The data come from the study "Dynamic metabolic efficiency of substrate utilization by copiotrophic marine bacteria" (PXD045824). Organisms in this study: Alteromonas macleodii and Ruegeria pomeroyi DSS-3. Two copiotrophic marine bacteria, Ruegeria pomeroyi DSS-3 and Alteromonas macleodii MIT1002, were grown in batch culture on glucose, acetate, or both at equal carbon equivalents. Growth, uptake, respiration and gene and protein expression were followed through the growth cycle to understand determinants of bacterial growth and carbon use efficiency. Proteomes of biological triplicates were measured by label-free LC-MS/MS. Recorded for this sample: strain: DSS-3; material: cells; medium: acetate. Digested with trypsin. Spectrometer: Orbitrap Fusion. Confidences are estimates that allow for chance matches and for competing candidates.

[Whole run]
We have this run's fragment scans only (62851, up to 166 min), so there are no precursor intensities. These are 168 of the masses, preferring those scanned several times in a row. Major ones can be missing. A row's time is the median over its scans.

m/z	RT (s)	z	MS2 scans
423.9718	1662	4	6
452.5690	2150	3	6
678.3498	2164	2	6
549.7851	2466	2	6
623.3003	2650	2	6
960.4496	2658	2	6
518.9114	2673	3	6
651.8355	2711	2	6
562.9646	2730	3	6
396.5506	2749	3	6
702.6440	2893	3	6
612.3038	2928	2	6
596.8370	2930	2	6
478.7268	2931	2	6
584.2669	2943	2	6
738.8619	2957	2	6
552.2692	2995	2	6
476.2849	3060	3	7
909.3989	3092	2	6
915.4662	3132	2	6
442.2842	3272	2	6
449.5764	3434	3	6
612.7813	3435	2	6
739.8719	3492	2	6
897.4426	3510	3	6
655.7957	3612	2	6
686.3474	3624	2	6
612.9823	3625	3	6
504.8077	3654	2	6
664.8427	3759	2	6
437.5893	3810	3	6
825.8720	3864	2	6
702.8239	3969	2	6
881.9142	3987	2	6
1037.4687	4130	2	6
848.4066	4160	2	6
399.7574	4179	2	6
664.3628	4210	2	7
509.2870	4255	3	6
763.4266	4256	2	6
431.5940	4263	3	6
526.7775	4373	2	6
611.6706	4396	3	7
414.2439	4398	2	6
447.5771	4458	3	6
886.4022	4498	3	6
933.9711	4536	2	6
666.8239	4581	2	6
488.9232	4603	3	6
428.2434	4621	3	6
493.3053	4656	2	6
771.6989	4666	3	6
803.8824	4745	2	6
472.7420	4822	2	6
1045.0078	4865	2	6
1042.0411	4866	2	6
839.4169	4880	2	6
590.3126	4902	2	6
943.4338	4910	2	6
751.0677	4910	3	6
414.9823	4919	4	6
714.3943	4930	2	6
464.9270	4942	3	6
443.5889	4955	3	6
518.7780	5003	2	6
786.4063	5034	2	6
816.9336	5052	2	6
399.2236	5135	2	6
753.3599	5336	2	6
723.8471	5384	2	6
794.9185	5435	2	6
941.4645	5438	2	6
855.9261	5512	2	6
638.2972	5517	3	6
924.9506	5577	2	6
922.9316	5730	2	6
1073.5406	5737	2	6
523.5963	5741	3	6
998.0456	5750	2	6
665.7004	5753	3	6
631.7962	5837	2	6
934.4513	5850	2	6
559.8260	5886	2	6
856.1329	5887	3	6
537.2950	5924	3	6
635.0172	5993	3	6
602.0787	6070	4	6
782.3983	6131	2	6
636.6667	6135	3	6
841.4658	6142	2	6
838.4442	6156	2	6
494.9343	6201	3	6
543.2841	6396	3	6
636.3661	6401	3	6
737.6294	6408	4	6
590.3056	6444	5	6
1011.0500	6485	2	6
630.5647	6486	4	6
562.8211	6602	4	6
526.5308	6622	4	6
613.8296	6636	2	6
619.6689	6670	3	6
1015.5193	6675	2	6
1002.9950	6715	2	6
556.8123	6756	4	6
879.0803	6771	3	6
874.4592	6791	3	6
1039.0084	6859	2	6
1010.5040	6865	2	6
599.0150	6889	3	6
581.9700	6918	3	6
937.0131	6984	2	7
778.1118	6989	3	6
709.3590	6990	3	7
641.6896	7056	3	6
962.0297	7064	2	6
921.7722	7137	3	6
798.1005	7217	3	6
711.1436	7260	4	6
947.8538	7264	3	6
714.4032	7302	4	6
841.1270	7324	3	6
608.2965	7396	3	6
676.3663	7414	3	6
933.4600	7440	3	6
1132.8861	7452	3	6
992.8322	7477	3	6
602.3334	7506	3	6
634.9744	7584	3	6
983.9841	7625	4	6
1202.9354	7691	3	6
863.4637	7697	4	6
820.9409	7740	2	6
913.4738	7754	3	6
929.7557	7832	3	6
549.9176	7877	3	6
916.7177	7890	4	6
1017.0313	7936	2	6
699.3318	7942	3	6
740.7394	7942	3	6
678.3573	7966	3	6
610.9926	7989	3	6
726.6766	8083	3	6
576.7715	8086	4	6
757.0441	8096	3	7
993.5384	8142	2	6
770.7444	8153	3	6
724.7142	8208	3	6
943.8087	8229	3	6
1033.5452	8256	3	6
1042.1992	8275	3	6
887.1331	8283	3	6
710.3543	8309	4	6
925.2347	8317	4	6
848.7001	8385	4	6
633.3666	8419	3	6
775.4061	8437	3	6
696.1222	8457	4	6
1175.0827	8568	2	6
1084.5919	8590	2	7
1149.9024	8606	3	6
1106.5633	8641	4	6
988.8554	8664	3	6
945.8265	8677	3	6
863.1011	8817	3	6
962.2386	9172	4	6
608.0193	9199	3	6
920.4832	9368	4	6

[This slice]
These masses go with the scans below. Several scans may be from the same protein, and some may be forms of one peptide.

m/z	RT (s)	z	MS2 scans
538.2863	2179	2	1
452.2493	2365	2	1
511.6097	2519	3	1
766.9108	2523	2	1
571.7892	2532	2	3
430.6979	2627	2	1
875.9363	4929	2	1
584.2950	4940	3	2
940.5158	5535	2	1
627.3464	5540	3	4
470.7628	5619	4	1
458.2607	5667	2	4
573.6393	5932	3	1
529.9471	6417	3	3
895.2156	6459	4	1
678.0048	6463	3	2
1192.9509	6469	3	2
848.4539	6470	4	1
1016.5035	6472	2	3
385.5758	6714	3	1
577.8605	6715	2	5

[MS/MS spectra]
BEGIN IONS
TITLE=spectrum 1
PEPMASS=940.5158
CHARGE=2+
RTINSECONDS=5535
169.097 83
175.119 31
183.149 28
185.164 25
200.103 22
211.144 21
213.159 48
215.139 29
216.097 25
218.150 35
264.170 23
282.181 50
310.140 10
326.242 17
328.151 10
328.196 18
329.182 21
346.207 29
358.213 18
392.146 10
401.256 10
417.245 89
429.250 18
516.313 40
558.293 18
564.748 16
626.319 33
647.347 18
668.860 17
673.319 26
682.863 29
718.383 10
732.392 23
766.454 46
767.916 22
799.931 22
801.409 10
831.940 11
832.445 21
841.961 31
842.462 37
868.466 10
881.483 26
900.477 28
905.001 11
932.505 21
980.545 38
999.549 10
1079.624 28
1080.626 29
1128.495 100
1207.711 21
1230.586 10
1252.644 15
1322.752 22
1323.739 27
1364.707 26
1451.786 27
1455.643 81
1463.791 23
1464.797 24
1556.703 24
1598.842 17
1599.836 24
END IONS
First choice: APIFEDKVVDHIVAQAK
P(correct): 0.99
Protein: Trigger factor (tig, Q5LR43)
Peaks accounted for: 218.15 = y2+, 346.21 = y3+, 417.25 = y4+, 516.31 = y5+, 766.45 = y7+, 881.48 = y8+, 980.55 = y9+, 1079.62 = y10+, 1207.71 = y11+, 1322.75 = y12+, 1451.79 = y13+, 1598.84 = y14+, 799.93 = y14++, 905.00 = y16++, 169.10 = b2+, 282.18 = b3+, 429.25 = b4+, 558.29 = b5+, 673.32 = b6+, 801.41 = b7+, 900.48 = b8+, 999.55 = b9+, 626.32 = b11++, 1364.71 = b12+, 682.86 = b12++, 1463.79 = b13+, 732.39 = b13++, 767.92 = b14++, 831.94 = b15++, 328.20 = y3-H2O+, 329.18 = y3-NH3+, 264.17 = b3-H2O+, 401.26 = a4+, 183.15 = int PI-CO, 185.16 = int IV-CO, 200.10 = int AQ, 211.14 = int PI, 213.16 = int IV, 358.21 = int PIF, 392.15 = int FED, 832.45 = b15++ M+1, 1080.63 = y10+ M+1, 1464.80 = b13+ M+1, 1599.84 = y14+ M+1

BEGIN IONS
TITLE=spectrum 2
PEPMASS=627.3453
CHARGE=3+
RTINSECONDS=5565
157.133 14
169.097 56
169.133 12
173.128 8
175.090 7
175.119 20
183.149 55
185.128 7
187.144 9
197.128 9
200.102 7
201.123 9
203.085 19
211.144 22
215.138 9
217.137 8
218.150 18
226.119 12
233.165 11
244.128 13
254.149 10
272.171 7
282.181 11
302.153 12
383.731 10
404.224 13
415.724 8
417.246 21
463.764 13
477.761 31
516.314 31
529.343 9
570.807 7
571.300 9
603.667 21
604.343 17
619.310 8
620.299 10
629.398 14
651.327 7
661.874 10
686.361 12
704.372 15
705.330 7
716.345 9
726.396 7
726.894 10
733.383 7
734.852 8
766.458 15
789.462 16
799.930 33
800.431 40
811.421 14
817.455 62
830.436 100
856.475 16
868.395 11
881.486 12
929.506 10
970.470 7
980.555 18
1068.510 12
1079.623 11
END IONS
Same neutral mass as scan 1, at another charge. Recurring here: that scan's y2+, y4+, y5+, y7+, y8+, y9+, y10+ and y14++.
First choice: APIFEDKVVDHIVAQAK
P(correct): 0.99
Protein: Trigger factor (tig, Q5LR43)
Peaks accounted for: 218.15 = y2+, 417.25 = y4+, 516.31 = y5+, 629.40 = y6+, 766.46 = y7+, 383.73 = y7++, 881.49 = y8+, 980.56 = y9+, 1079.62 = y10+, 661.87 = y12++, 726.40 = y13++, 799.93 = y14++, 856.48 = y15++, 603.67 = y16+++, 169.10 = b2+, 282.18 = b3+, 201.12 = y2-NH3+, 726.89 = y13++ M+1, 800.43 = y14++ M+1

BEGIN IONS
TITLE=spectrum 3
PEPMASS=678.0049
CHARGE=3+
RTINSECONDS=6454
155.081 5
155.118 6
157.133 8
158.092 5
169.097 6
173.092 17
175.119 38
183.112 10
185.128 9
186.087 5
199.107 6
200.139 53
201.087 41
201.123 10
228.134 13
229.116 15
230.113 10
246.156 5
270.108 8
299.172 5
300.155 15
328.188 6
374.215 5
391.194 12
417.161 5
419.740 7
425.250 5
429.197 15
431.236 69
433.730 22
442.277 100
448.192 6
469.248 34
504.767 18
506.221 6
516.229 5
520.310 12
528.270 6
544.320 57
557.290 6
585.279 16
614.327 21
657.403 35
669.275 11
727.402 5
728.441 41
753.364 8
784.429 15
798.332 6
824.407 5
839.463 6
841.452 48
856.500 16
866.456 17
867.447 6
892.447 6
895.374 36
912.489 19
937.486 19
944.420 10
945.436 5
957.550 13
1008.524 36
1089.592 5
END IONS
First choice: AEVEVTDAEMTQAILGQAR
P(correct): 0.99
Protein: Trigger factor (tig, Q5LR43)
Peaks accounted for: 175.12 = y1+, 246.16 = y2+, 374.22 = y3+, 431.24 = y4+, 544.32 = y5+, 657.40 = y6+, 728.44 = y7+, 856.50 = y8+, 957.55 = y9+, 201.09 = b2+, 300.16 = b3+, 429.20 = b4+, 528.27 = b5+, 944.42 = b9+, 158.09 = y1-NH3+, 173.09 = a2+, 299.17 = int LGQ, 328.19 = int VEV, 417.16 = int TDAE
Another precursor seems to contribute: AAAAHYPALAALAGGIGDPAVR, charge 3, m/z 678.37; its peaks: 442.28 = y4+, 585.28 = b6+, 614.33 = y6+, 753.36 = b8+, 784.43 = y8+, 841.45 = y9+, 866.46 = b9+, 912.49 = y10+, 937.49 = b10+, 1008.52 = b11+

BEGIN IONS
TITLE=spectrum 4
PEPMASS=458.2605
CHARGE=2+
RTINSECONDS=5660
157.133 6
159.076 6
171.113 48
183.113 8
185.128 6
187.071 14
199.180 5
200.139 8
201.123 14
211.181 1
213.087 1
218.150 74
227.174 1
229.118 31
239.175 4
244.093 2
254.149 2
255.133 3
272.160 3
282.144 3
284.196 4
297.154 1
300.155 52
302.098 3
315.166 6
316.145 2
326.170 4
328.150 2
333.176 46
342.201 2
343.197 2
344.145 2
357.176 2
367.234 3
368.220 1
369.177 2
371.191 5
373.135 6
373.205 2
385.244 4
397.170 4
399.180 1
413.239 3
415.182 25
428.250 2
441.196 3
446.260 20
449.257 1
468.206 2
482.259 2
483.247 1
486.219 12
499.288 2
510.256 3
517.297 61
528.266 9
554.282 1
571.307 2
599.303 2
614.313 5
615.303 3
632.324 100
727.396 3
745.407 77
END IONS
First choice: GLLDALDAK
P(correct): 0.99
Protein: Trigger factor (tig, Q5LR43)
Peaks accounted for: 218.15 = y2+, 333.18 = y3+, 446.26 = y4+, 517.30 = y5+, 632.32 = y6+, 745.41 = y7+, 373.21 = y7++, 171.11 = b2+, 284.20 = b3+, 200.14 = y2-H2O+, 201.12 = y2-NH3+, 315.17 = y3-H2O+, 428.25 = y4-H2O+, 499.29 = y5-H2O+, 614.31 = y6-H2O+, 615.30 = y6-NH3+, 727.40 = y7-H2O+, 449.26 = parent-H2O++, 157.13 = int AL-CO, 159.08 = int DA-CO, 185.13 = int AL, 187.07 = int DA, 199.18 = int LL-CO, 227.17 = int LL, 229.12 = int LD, 300.16 = int LDA, 342.20 = int LLD, 371.19 = int ALDA, 413.24 = int LLDA, 415.18 = int DALD

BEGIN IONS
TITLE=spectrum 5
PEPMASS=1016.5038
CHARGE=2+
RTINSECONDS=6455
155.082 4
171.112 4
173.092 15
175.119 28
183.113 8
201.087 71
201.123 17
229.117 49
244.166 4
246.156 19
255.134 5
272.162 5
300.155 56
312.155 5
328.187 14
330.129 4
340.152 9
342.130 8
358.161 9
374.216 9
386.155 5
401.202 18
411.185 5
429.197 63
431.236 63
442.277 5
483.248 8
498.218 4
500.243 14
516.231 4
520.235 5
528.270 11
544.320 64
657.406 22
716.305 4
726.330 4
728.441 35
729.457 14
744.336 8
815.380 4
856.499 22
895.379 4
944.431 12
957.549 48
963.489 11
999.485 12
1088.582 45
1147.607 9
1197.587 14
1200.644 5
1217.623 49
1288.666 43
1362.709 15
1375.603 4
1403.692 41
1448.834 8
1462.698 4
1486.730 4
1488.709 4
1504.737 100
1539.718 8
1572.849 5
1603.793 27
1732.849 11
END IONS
The same neutral mass as scan 3, at another charge and at about the same time. Shared peaks include that scan's y2+, y3+, y4+, y5+, y6+, y7+, y8+ and y9+.
First choice: AEVEVTDAEMTQAILGQAR
P(correct): 0.99
Protein: Trigger factor (tig, Q5LR43)
Peaks accounted for: 175.12 = y1+, 246.16 = y2+, 374.22 = y3+, 431.24 = y4+, 544.32 = y5+, 657.41 = y6+, 728.44 = y7+, 856.50 = y8+, 957.55 = y9+, 1088.58 = y10+, 1217.62 = y11+, 1288.67 = y12+, 1403.69 = y13+, 1504.74 = y14+, 1603.79 = y15+, 1732.85 = y16+, 201.09 = b2+, 300.16 = b3+, 429.20 = b4+, 528.27 = b5+, 744.34 = b7+, 815.38 = b8+, 944.43 = b9+, 1375.60 = b13+, 1486.73 = y14-H2O+, 411.19 = b4-H2O+, 726.33 = b7-H2O+, 173.09 = a2+, 272.16 = a3+, 401.20 = a4+, 171.11 = int LG, 183.11 = int VT-H2O, 201.12 = int VT, 229.12 = int EV, 328.19 = int VEV, 340.15 = int EVE-H2O, 358.16 = int EVE

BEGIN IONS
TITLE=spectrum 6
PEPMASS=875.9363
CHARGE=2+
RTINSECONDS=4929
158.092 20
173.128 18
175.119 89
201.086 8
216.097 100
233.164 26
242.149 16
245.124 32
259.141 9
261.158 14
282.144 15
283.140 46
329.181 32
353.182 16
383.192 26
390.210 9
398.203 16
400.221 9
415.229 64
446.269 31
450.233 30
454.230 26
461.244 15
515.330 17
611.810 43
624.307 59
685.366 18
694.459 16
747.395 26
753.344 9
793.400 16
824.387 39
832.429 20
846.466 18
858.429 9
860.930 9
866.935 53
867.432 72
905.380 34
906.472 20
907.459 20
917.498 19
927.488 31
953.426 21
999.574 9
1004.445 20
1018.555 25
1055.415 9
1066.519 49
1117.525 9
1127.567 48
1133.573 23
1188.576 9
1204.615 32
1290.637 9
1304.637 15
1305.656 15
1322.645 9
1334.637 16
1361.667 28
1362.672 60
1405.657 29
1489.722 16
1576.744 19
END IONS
First choice: SQIAERLEAEYAGASR
P(correct): 0.99
Protein: Trigger factor (tig, Q5LR43)
Peaks accounted for: 175.12 = y1+, 390.21 = y4+, 461.24 = y5+, 624.31 = y6+, 753.34 = y7+, 824.39 = y8+, 953.43 = y9+, 1066.52 = y10+, 611.81 = y11++, 832.43 = y15++, 216.10 = b2+, 329.18 = b3+, 400.22 = b4+, 685.37 = b6+, 927.49 = b8+, 1127.57 = b10+, 1290.64 = b11+, 1361.67 = b12+, 1489.72 = b14+, 1576.74 = b15+, 158.09 = y1-NH3+, 245.12 = y2-NH3+, 1204.62 = y11-H2O+, 1334.64 = y12-NH3+, 1405.66 = y13-NH3+, 383.19 = b4-NH3+, 866.94 = parent-H2O++, 867.43 = parent-NH3++, 201.09 = int AE
Another precursor seems to contribute: QLQSPPSPAPGQYSALVSNC[Carbamidomethyl]EPNGK, charge 3, m/z 876.09; its peaks: 242.15 = b2+, 415.23 = y4+, 905.38 = y8+, 906.47 = b9+, 1004.45 = y9+, 1117.53 = y10+

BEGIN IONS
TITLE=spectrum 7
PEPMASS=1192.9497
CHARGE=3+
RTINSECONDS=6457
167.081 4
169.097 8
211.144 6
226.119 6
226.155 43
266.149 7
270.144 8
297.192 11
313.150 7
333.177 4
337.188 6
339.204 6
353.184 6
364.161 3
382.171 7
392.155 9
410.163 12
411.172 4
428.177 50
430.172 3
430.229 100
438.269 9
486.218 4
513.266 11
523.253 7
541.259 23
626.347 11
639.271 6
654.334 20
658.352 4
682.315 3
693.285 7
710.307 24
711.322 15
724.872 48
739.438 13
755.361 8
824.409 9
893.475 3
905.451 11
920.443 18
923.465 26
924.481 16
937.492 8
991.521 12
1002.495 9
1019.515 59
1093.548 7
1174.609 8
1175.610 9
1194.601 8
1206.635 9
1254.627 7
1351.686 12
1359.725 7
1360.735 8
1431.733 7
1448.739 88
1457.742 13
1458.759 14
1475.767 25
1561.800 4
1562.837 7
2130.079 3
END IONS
First choice: LGVPAPATSEPATPSVPAGSDLLPPSAGDNAPLVPKAD
P(correct): 0.90
Protein: Protein-export membrane protein SecG (secG, Q5LTU9)
Peaks accounted for: 333.18 = y3+, 430.23 = y4+, 739.44 = y7+, 1254.63 = y13+, 1351.69 = y14+, 1448.74 = y15+, 724.87 = y15++, 1561.80 = y16+, 438.27 = b5+, 923.47 = b10+, 1475.77 = b16+, 1431.73 = y15-NH3+, 1174.61 = b13-H2O+, 1457.74 = b16-H2O+, 226.12 = int PAG, 266.15 = int PAP, 270.14 = int PAT, 297.19 = int PKA, 313.15 = int PAGS, 337.19 = int PAPA, 353.18 = int PPSA, 428.18 = int PAGSD, 486.22 = int PATSE, 541.26 = int PAGSDL, 1175.61 = b13-H2O+ M+1

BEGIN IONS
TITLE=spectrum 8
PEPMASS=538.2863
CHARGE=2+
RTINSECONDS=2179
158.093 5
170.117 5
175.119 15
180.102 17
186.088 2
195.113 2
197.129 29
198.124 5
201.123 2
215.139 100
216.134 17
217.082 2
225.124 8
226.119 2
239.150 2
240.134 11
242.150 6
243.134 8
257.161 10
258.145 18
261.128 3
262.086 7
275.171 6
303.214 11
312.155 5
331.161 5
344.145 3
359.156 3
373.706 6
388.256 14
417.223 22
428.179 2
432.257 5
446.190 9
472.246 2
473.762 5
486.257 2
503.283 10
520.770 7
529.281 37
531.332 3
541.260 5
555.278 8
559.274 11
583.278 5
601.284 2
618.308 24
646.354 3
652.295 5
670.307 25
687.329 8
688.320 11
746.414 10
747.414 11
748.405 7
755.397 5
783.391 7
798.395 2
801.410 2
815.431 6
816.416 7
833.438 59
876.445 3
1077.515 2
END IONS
First choice: EISKDDLQK
P(correct): 0.99
Protein: Trigger factor (tig, Q5LR43)
Peaks accounted for: 275.17 = y2+, 388.26 = y3+, 503.28 = y4+, 618.31 = y5+, 746.41 = y6+, 373.71 = y6++, 833.44 = y7+, 417.22 = y7++, 473.76 = y8++, 243.13 = b2+, 688.32 = b6+, 801.41 = b7+, 257.16 = y2-H2O+, 258.15 = y2-NH3+, 486.26 = y4-NH3+, 601.28 = y5-NH3+, 815.43 = y7-H2O+, 816.42 = y7-NH3+, 225.12 = b2-H2O+, 312.16 = b3-H2O+, 555.28 = b5-H2O+, 670.31 = b6-H2O+, 783.39 = b7-H2O+, 215.14 = a2+, 529.28 = parent-H2O++, 198.12 = int SK-H2O, 201.12 = int IS, 216.13 = int SK, 242.15 = int LQ, 331.16 = int SKD, 344.15 = int DDL, 359.16 = int KDD, 446.19 = int SKDD

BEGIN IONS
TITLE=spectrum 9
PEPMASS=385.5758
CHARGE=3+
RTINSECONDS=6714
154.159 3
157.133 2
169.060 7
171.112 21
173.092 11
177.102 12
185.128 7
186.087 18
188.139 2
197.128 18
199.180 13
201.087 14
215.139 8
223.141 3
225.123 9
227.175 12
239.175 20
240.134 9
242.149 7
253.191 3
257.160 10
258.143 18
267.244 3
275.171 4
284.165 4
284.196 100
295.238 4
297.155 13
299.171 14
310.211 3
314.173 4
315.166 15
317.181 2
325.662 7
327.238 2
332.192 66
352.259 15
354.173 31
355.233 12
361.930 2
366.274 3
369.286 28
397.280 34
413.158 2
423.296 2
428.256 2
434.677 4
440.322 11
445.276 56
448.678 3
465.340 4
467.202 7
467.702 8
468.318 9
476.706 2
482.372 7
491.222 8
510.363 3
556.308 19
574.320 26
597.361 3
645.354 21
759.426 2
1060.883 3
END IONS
First choice: LGLLLAELGQK
P(correct): 0.99
Protein: Trigger factor (tig, Q5LR43)
Peaks accounted for: 275.17 = y2+, 332.19 = y3+, 445.28 = y4+, 223.14 = y4++, 574.32 = y5+, 645.35 = y6+, 171.11 = b2+, 284.20 = b3+, 397.28 = b4+, 510.36 = b5+, 257.16 = y2-H2O+, 258.14 = y2-NH3+, 315.17 = y3-NH3+, 556.31 = y5-H2O+, 314.17 = y6-H2O++, 369.29 = a4+, 482.37 = a5+, 157.13 = int LA-CO, 173.09 = int AE-CO, 185.13 = int LA, 186.09 = int GQ, 199.18 = int LL-CO, 201.09 = int AE, 227.18 = int LL, 299.17 = int LGQ

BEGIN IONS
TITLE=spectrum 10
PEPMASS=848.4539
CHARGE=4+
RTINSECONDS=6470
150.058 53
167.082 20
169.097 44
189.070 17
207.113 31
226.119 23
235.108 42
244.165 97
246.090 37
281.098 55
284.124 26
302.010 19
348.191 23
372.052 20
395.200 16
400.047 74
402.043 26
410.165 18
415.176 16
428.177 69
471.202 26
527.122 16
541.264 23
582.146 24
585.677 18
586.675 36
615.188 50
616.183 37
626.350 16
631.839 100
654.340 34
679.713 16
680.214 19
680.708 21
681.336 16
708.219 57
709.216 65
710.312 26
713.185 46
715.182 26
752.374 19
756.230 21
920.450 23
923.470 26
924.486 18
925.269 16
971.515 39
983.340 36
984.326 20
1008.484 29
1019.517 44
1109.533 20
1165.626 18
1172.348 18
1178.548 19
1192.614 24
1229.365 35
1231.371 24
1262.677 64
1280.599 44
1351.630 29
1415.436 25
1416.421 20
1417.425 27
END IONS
Against scan 7, the neutral mass is about 186.04 Da lighter. The peaks in common include that scan's b10+. Moved by the same mass, divided by the ion's charge: that scan's y14+ to 1165.63 (y12+ here), y15+ to 1262.68 (y13+ here), y15++ to 631.84 (y13++ here).
First choice: LGVPAPATSEPATPSVPAGSDLLPPSAGDNAPLVPK
P(correct): 0.60
Protein: Protein-export membrane protein SecG (secG, Q5LTU9), if the peptide is right
Peaks accounted for: 244.17 = y2+, 1165.63 = y12+, 1262.68 = y13+, 631.84 = y13++, 923.47 = b10+, 1192.61 = b13+

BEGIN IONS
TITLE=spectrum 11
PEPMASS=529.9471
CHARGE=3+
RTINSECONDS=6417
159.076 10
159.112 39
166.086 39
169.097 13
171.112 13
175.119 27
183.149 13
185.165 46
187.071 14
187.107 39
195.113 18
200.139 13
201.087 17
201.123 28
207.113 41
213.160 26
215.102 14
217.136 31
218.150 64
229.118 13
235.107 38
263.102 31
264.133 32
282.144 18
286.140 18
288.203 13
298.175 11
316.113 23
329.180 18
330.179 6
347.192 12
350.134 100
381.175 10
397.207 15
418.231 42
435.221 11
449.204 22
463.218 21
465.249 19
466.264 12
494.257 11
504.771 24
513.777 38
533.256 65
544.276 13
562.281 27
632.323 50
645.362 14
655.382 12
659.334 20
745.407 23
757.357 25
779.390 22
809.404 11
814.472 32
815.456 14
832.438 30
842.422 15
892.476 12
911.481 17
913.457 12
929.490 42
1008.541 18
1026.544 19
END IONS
First choice: VSFDLPPSLVDAEAK
P(correct): 0.99
Protein: Trigger factor (tig, Q5LR43)
Peaks accounted for: 218.15 = y2+, 347.19 = y3+, 418.23 = y4+, 533.26 = y5+, 632.32 = y6+, 745.41 = y7+, 832.44 = y8+, 929.49 = y9+, 465.25 = y9++, 1026.54 = y10+, 513.78 = y10++, 187.11 = b2+, 449.20 = b4+, 562.28 = b5+, 659.33 = b6+, 200.14 = y2-H2O+, 201.12 = y2-NH3+, 329.18 = y3-H2O+, 911.48 = y9-H2O+, 1008.54 = y10-H2O+, 504.77 = y10-H2O++, 169.10 = b2-H2O+, 544.28 = b5-H2O+, 159.11 = a2+, 159.08 = int DA-CO, 185.17 = int LV-CO, 187.07 = int DA, 195.11 = int PP, 201.09 = int AE, 207.11 = int SF-CO, 213.16 = int LV, 215.10 = int VD, 229.12 = int DL, 235.11 = int SF, 263.10 = int FD, 264.13 = int PPS-H2O, 282.14 = int PPS, 286.14 = int VDA, 298.18 = int PSL, 316.11 = int DAE, 350.13 = int SFD, 463.22 = int SFDL

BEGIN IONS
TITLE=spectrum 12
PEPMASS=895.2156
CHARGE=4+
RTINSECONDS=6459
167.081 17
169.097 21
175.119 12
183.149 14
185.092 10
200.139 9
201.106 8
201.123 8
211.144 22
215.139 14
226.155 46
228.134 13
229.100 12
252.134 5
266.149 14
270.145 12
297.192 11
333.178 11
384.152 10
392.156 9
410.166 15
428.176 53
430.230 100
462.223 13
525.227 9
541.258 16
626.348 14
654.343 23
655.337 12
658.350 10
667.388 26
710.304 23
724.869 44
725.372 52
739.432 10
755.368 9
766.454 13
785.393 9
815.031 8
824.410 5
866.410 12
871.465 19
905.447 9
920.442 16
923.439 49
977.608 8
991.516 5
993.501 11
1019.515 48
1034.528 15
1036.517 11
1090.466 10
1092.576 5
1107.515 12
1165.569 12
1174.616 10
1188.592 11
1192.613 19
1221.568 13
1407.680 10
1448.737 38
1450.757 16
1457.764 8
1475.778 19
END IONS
First choice: LGVPAPATSEPATPSVPAGSDLLPPSAGDNAPLVPKAD as its M+1 isotope
P(correct): 0.60
Protein: Protein-export membrane protein SecG (secG, Q5LTU9), if the peptide is right
Peaks accounted for: 333.18 = y3+, 430.23 = y4+, 739.43 = y7+, 1448.74 = y15+, 724.87 = y15++, 1192.61 = b13+, 1475.78 = b16+, 1092.58 = y23-NH3++, 1174.62 = b13-H2O+, 1457.76 = b16-H2O+, 252.13 = int PAT-H2O, 266.15 = int PAP, 270.15 = int PAT, 297.19 = int PKA, 428.18 = int PAGSD, 525.23 = int PPSAGD, 541.26 = int PAGSDL, 725.37 = y15++ M+1

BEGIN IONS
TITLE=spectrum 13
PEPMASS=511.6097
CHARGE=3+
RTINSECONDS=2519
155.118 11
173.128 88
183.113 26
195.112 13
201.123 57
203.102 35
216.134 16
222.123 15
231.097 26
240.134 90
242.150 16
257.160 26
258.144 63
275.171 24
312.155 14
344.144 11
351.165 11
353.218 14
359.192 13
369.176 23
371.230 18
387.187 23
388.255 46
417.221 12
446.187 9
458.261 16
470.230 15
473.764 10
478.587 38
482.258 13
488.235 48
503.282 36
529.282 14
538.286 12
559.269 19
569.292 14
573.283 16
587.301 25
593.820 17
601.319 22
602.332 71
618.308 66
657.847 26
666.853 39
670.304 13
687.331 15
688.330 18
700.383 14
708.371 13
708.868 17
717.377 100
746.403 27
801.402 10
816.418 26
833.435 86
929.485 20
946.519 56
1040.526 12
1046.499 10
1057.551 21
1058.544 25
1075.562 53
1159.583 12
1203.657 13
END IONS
Against scan 8, this peptide measures about 457.25 Da heavier. Shared peaks include that scan's y2+, y3+, y4+, y5+, y6+, y7+, y7++ and y8++. Moved by the same mass, divided by the ion's charge: that scan's b2+ to 700.38 (b6+ here), y6++ to 602.33 (y10++ here).
First choice: VTEKEISKDDLQK
P(correct): 0.99
Protein: Trigger factor (tig, Q5LR43)
Peaks accounted for: 275.17 = y2+, 388.26 = y3+, 503.28 = y4+, 618.31 = y5+, 746.40 = y6+, 833.44 = y7+, 417.22 = y7++, 946.52 = y8+, 473.76 = y8++, 1075.56 = y9+, 538.29 = y9++, 1203.66 = y10+, 602.33 = y10++, 666.85 = y11++, 717.38 = y12++, 478.59 = y12+++, 201.12 = b2+, 458.26 = b4+, 587.30 = b5+, 700.38 = b6+, 573.28 = b10++, 257.16 = y2-H2O+, 258.14 = y2-NH3+, 371.23 = y3-NH3+, 929.49 = y8-NH3+, 1057.55 = y9-H2O+, 1058.54 = y9-NH3+, 529.28 = y9-H2O++, 593.82 = y10-NH3++, 657.85 = y11-H2O++, 708.37 = y12-H2O++, 708.87 = y12-NH3++, 183.11 = b2-H2O+, 312.16 = b3-H2O+, 569.29 = b5-H2O+, 173.13 = a2+, 203.10 = int TE-CO, 216.13 = int SK, 231.10 = int TE, 242.15 = int LQ, 344.14 = int DDL, 359.19 = int TEK, 369.18 = int EKE-H2O, 387.19 = int EKE, 446.19 = int SKDD, 488.24 = int TEKE

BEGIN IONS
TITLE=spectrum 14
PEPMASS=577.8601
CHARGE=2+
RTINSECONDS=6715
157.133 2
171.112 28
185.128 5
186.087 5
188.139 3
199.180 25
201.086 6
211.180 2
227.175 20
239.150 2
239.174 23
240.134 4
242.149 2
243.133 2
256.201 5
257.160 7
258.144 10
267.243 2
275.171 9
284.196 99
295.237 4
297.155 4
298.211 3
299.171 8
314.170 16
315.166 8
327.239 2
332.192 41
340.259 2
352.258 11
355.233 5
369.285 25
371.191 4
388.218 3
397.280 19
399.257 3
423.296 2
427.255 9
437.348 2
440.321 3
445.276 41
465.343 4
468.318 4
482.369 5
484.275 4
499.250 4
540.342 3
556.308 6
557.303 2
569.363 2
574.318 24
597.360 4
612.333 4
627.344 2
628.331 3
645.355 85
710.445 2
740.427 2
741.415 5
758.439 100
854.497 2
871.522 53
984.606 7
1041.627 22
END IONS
Same neutral mass as scan 9, in a different charge state and at about the same time. The peaks in common include that scan's b2+, b3+, b4+, y2+, y3+, y4+, y5+ and y6+.
First choice: LGLLLAELGQK
P(correct): 0.99
Protein: Trigger factor (tig, Q5LR43)
Peaks accounted for: 275.17 = y2+, 332.19 = y3+, 445.28 = y4+, 574.32 = y5+, 645.36 = y6+, 758.44 = y7+, 871.52 = y8+, 984.61 = y9+, 1041.63 = y10+, 171.11 = b2+, 284.20 = b3+, 397.28 = b4+, 710.45 = b7+, 257.16 = y2-H2O+, 258.14 = y2-NH3+, 315.17 = y3-NH3+, 556.31 = y5-H2O+, 627.34 = y6-H2O+, 628.33 = y6-NH3+, 740.43 = y7-H2O+, 741.42 = y7-NH3+, 854.50 = y8-NH3+, 427.26 = y8-H2O++, 256.20 = a3+, 369.29 = a4+, 157.13 = int LA-CO, 185.13 = int LA, 186.09 = int GQ, 199.18 = int LL-CO, 201.09 = int AE, 227.18 = int LL, 243.13 = int EL, 298.21 = int LLA, 299.17 = int LGQ, 314.17 = int LAE, 340.26 = int LLL, 371.19 = int AELG

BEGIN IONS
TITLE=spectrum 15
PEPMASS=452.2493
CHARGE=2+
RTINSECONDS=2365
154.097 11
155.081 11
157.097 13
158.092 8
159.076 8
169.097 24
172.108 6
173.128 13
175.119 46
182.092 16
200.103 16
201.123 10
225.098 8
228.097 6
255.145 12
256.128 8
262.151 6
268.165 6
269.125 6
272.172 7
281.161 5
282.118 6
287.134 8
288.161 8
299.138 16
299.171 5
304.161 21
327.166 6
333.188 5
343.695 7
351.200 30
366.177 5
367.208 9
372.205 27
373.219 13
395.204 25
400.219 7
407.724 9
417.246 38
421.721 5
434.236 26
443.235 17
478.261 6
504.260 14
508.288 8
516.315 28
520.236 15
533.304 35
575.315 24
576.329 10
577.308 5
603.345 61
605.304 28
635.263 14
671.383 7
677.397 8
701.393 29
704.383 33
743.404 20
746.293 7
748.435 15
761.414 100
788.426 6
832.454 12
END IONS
First choice: AAGTSVIER
P(correct): 0.99
Protein: Protein-export membrane protein SecG (secG, Q5LTU9)
Peaks accounted for: 175.12 = y1+, 304.16 = y2+, 417.25 = y3+, 516.32 = y4+, 603.35 = y5+, 761.41 = y7+, 832.45 = y8+, 200.10 = b3+, 158.09 = y1-NH3+, 287.13 = y2-NH3+, 400.22 = y3-NH3+, 343.70 = y6-H2O++, 743.40 = y7-H2O+, 372.21 = y7-H2O++, 407.72 = y8-H2O++, 182.09 = b3-H2O+, 172.11 = a3+, 159.08 = int GT
Another precursor seems to contribute: HSGLISQDSEER, charge 3, m/z 453.22; its peaks: 225.10 = b2+, 282.12 = b3+, 395.20 = b4+, 508.29 = b5+, 520.24 = y4+, 635.26 = y5+

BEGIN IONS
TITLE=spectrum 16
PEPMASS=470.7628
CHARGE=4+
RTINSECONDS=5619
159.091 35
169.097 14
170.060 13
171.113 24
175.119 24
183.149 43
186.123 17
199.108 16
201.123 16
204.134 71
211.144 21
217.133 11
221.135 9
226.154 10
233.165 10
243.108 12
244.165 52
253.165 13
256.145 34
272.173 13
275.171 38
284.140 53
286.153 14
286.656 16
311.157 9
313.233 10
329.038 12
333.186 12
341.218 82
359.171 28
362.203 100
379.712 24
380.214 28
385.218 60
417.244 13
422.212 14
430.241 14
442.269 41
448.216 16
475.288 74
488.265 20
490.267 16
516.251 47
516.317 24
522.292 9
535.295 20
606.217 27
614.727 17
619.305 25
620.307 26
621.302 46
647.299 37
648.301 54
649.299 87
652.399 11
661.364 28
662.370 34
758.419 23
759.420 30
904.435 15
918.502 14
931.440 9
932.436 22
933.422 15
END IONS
The same neutral mass as scan 1, at another charge. Recurring here: that scan's b2+, y4+ and y5+.
First choice: APIFEDKVVDHIVAQAK
P(correct): 0.60
Protein: Trigger factor (tig, Q5LR43), if the peptide is right
Peaks accounted for: 417.24 = y4+, 516.32 = y5+, 169.10 = b2+, 201.12 = y2-NH3+

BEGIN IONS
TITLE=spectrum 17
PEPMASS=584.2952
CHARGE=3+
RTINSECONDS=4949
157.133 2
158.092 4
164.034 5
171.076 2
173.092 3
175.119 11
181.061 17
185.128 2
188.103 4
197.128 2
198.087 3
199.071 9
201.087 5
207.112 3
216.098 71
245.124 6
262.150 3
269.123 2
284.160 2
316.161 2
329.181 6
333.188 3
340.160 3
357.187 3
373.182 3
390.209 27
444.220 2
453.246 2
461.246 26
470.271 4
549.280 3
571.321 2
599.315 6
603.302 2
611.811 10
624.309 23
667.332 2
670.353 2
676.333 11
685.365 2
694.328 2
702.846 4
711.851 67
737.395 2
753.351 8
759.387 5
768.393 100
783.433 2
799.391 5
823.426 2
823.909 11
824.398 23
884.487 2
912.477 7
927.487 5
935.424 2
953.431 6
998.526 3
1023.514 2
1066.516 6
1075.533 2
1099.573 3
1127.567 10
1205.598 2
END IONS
The same neutral mass as scan 6, at another charge and at about the same time. Recurring here: that scan's y1+, y4+, y5+, y6+, y7+, y9+, y10+ and y11++.
First choice: SQIAERLEAEYAGASR
P(correct): 0.99
Protein: Trigger factor (tig, Q5LR43)
Peaks accounted for: 175.12 = y1+, 262.15 = y2+, 333.19 = y3+, 390.21 = y4+, 461.25 = y5+, 624.31 = y6+, 753.35 = y7+, 953.43 = y9+, 1066.52 = y10+, 611.81 = y11++, 676.33 = y12++, 711.85 = y13++, 768.39 = y14++, 216.10 = b2+, 329.18 = b3+, 685.37 = b6+, 927.49 = b8+, 998.53 = b9+, 1127.57 = b10+, 158.09 = y1-NH3+, 245.12 = y2-NH3+, 316.16 = y3-NH3+, 373.18 = y4-NH3+, 444.22 = y5-NH3+, 935.42 = y9-H2O+, 1205.60 = y11-NH3+, 603.30 = y11-NH3++, 667.33 = y12-H2O++, 702.85 = y13-H2O++, 759.39 = y14-H2O++, 823.91 = y15-NH3++, 198.09 = b2-H2O+, 199.07 = b2-NH3+, 188.10 = a2+, 1099.57 = a10+, 157.13 = int IA-CO, 173.09 = int AE-CO, 185.13 = int IA, 201.09 = int AE, 357.19 = int AER, 470.27 = int IAER

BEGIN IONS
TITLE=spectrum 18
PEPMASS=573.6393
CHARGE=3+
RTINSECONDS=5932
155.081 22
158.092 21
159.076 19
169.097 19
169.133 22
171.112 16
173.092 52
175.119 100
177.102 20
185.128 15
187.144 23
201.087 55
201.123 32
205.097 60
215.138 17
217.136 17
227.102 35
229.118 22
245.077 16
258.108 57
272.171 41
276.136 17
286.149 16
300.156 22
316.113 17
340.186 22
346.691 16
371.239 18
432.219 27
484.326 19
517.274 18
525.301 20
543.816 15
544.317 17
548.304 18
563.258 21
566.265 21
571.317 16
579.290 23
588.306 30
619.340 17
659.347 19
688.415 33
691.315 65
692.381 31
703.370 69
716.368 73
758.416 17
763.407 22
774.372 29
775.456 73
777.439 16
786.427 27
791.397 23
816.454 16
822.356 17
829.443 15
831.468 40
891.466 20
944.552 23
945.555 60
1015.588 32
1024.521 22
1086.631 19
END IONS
First choice: FGAEDLAALKSQIAER
P(correct): 0.99
Protein: Trigger factor (tig, Q5LR43)
Peaks accounted for: 175.12 = y1+, 703.37 = y6+, 831.47 = y7+, 944.55 = y8+, 1015.59 = y9+, 1086.63 = y10+, 543.82 = y10++, 786.43 = y15++, 205.10 = b2+, 276.14 = b3+, 158.09 = y1-NH3+, 286.15 = y2-H2O+, 177.10 = a2+, 300.16 = int DLA, 316.11 = int AED, 544.32 = y10++ M+1
Another precursor seems to contribute: AEGLSGFLVPR, charge 2, m/z 573.32; its peaks: 201.09 = b2+, 258.11 = b3+, 272.17 = y2+, 371.24 = y3+, 484.33 = y4+, 688.42 = y6+, 945.56 = y9+

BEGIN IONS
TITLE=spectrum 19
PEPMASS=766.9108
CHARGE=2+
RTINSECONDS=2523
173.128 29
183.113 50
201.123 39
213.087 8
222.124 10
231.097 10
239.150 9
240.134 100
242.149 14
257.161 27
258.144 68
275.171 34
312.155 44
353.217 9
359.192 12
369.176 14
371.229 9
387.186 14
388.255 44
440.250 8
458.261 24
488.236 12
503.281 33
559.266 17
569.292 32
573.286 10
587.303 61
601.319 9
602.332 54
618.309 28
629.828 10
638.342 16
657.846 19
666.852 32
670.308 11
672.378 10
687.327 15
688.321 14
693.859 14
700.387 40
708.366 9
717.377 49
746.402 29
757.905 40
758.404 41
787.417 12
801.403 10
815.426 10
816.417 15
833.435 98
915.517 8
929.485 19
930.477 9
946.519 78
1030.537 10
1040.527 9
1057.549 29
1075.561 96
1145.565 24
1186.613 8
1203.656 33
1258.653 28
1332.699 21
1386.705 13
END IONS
Same neutral mass as scan 13, at another charge and at about the same time. The peaks in common include scan 13's y6+, y7+, y8+, y9+, y10+, y10++, y11++ and y12++.
First choice: VTEKEISKDDLQK
P(correct): 0.99
Protein: Trigger factor (tig, Q5LR43)
Peaks accounted for: 275.17 = y2+, 388.26 = y3+, 503.28 = y4+, 618.31 = y5+, 746.40 = y6+, 833.44 = y7+, 946.52 = y8+, 1075.56 = y9+, 1203.66 = y10+, 602.33 = y10++, 1332.70 = y11+, 666.85 = y11++, 717.38 = y12++, 201.12 = b2+, 458.26 = b4+, 587.30 = b5+, 700.39 = b6+, 787.42 = b7+, 915.52 = b8+, 1030.54 = b9+, 1145.57 = b10+, 573.29 = b10++, 1258.65 = b11+, 629.83 = b11++, 1386.71 = b12+, 693.86 = b12++, 257.16 = y2-H2O+, 258.14 = y2-NH3+, 371.23 = y3-NH3+, 815.43 = y7-H2O+, 929.49 = y8-NH3+, 1057.55 = y9-H2O+, 657.85 = y11-H2O++, 708.37 = y12-H2O++, 183.11 = b2-H2O+, 312.16 = b3-H2O+, 440.25 = b4-H2O+, 569.29 = b5-H2O+, 173.13 = a2+, 757.91 = parent-H2O++, 758.40 = parent-NH3++, 213.09 = int TE-H2O, 231.10 = int TE, 242.15 = int LQ, 359.19 = int TEK, 369.18 = int EKE-H2O, 387.19 = int EKE, 488.24 = int TEKE

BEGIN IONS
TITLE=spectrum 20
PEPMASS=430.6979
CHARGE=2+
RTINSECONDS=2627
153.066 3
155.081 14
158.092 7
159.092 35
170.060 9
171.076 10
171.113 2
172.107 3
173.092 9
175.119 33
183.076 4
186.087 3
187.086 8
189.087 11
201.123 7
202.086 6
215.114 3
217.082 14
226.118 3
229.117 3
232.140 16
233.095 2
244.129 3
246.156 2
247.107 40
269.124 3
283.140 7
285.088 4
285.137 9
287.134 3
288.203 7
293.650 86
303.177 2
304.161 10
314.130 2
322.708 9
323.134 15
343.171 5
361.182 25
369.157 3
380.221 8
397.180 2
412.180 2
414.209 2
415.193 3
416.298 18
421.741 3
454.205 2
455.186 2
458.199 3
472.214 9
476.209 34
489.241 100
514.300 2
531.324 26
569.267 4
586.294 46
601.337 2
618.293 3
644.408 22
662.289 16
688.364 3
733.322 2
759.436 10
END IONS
First choice: [Gln->pyro-Glu]-QYPGQER
P(correct): 0.98
Protein: Trigger factor (tig, Q5LR43)
Peaks accounted for: 175.12 = y1+, 304.16 = y2+, 489.24 = y4+, 586.29 = y5+, 293.65 = y5++, 158.09 = y1-NH3+, 287.13 = y2-NH3+, 414.21 = y3-H2O+, 415.19 = y3-NH3+, 472.21 = y4-NH3+, 569.27 = y5-NH3+, 285.14 = y5-NH3++, 247.11 = a2+, 155.08 = int PG, 186.09 = int GQ, 283.14 = int PGQ, 412.18 = int PGQE
Another precursor seems to contribute: TDLDKLR, charge 2, m/z 430.74; its peaks: 217.08 = b2+, 288.20 = y2+, 416.30 = y3+, 531.32 = y4+, 644.41 = y5+, 759.44 = y6+

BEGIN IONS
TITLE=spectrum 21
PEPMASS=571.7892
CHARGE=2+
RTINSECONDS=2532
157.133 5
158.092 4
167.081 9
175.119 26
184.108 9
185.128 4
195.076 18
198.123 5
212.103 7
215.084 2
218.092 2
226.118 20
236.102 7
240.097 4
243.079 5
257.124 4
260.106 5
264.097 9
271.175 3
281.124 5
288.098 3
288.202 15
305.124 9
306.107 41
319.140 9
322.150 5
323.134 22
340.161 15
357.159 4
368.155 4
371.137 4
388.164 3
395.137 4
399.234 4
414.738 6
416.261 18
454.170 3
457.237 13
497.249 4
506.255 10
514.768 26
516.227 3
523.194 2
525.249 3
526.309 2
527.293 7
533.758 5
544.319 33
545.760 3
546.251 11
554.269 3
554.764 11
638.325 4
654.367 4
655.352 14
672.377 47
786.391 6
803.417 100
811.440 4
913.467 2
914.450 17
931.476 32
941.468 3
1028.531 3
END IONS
First choice: NPQMQQQLR
P(correct): 0.99
Protein: Trigger factor (tig, Q5LR43)
Peaks accounted for: 175.12 = y1+, 288.20 = y2+, 416.26 = y3+, 544.32 = y4+, 672.38 = y5+, 803.42 = y6+, 931.48 = y7+, 1028.53 = y8+, 514.77 = y8++, 212.10 = b2+, 340.16 = b3+, 158.09 = y1-NH3+, 271.18 = y2-NH3+, 399.23 = y3-NH3+, 526.31 = y4-H2O+, 527.29 = y4-NH3+, 655.35 = y5-NH3+, 786.39 = y6-NH3+, 914.45 = y7-NH3+, 506.26 = y8-NH3++, 195.08 = b2-NH3+, 322.15 = b3-H2O+, 323.13 = b3-NH3+, 454.17 = b4-NH3+, 184.11 = a2+, 198.12 = int PQ-CO, 226.12 = int PQ, 257.12 = int QQ, 260.11 = int QM, 357.16 = int PQM, 388.16 = int QMQ, 516.23 = int QMQQ

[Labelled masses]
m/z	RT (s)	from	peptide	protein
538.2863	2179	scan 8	EISKDDLQK	tig
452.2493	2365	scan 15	AAGTSVIER	secG
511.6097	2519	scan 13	VTEKEISKDDLQK	tig
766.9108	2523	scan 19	VTEKEISKDDLQK	tig
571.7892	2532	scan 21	NPQMQQQLR	tig
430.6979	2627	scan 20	[Gln->pyro-Glu]-QYPGQER	tig
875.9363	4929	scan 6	SQIAERLEAEYAGASR	tig
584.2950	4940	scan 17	SQIAERLEAEYAGASR	tig
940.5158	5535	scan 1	APIFEDKVVDHIVAQAK	tig
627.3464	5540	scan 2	APIFEDKVVDHIVAQAK	tig
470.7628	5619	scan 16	APIFEDKVVDHIVAQAK (uncertain)	tig, if the peptide is right
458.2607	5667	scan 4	GLLDALDAK	tig
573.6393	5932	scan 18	FGAEDLAALKSQIAER	tig
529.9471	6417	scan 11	VSFDLPPSLVDAEAK	tig
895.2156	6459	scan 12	LGVPAPATSEPATPSVPAGSDLLPPSAGDNAPLVPKAD as its M+1 isotope (uncertain)	secG, if the peptide is right
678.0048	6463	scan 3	AEVEVTDAEMTQAILGQAR	tig
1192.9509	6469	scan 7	LGVPAPATSEPATPSVPAGSDLLPPSAGDNAPLVPKAD	secG
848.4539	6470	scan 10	LGVPAPATSEPATPSVPAGSDLLPPSAGDNAPLVPK (uncertain)	secG, if the peptide is right
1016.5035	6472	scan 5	AEVEVTDAEMTQAILGQAR	tig
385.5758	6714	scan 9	LGLLLAELGQK	tig
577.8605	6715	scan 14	LGLLLAELGQK	tig

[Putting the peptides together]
- Scans 1, 2, 3, 4, 5, 6, 8, 9, 11, 13, 14, 17, 18, 19, 20 and 21: 11 peptides of Trigger factor (tig, Q5LR43). These scans cover residues 260-285, 291-314, 352-388 and 397-435 of its 443 residues. Scan 16 may belong here too.
- Scans 7 and 15: 2 peptides of Protein-export membrane protein SecG (secG, Q5LTU9). These scans cover residues 75-121 of its 121 residues. Scans 10 and 12 may belong here too.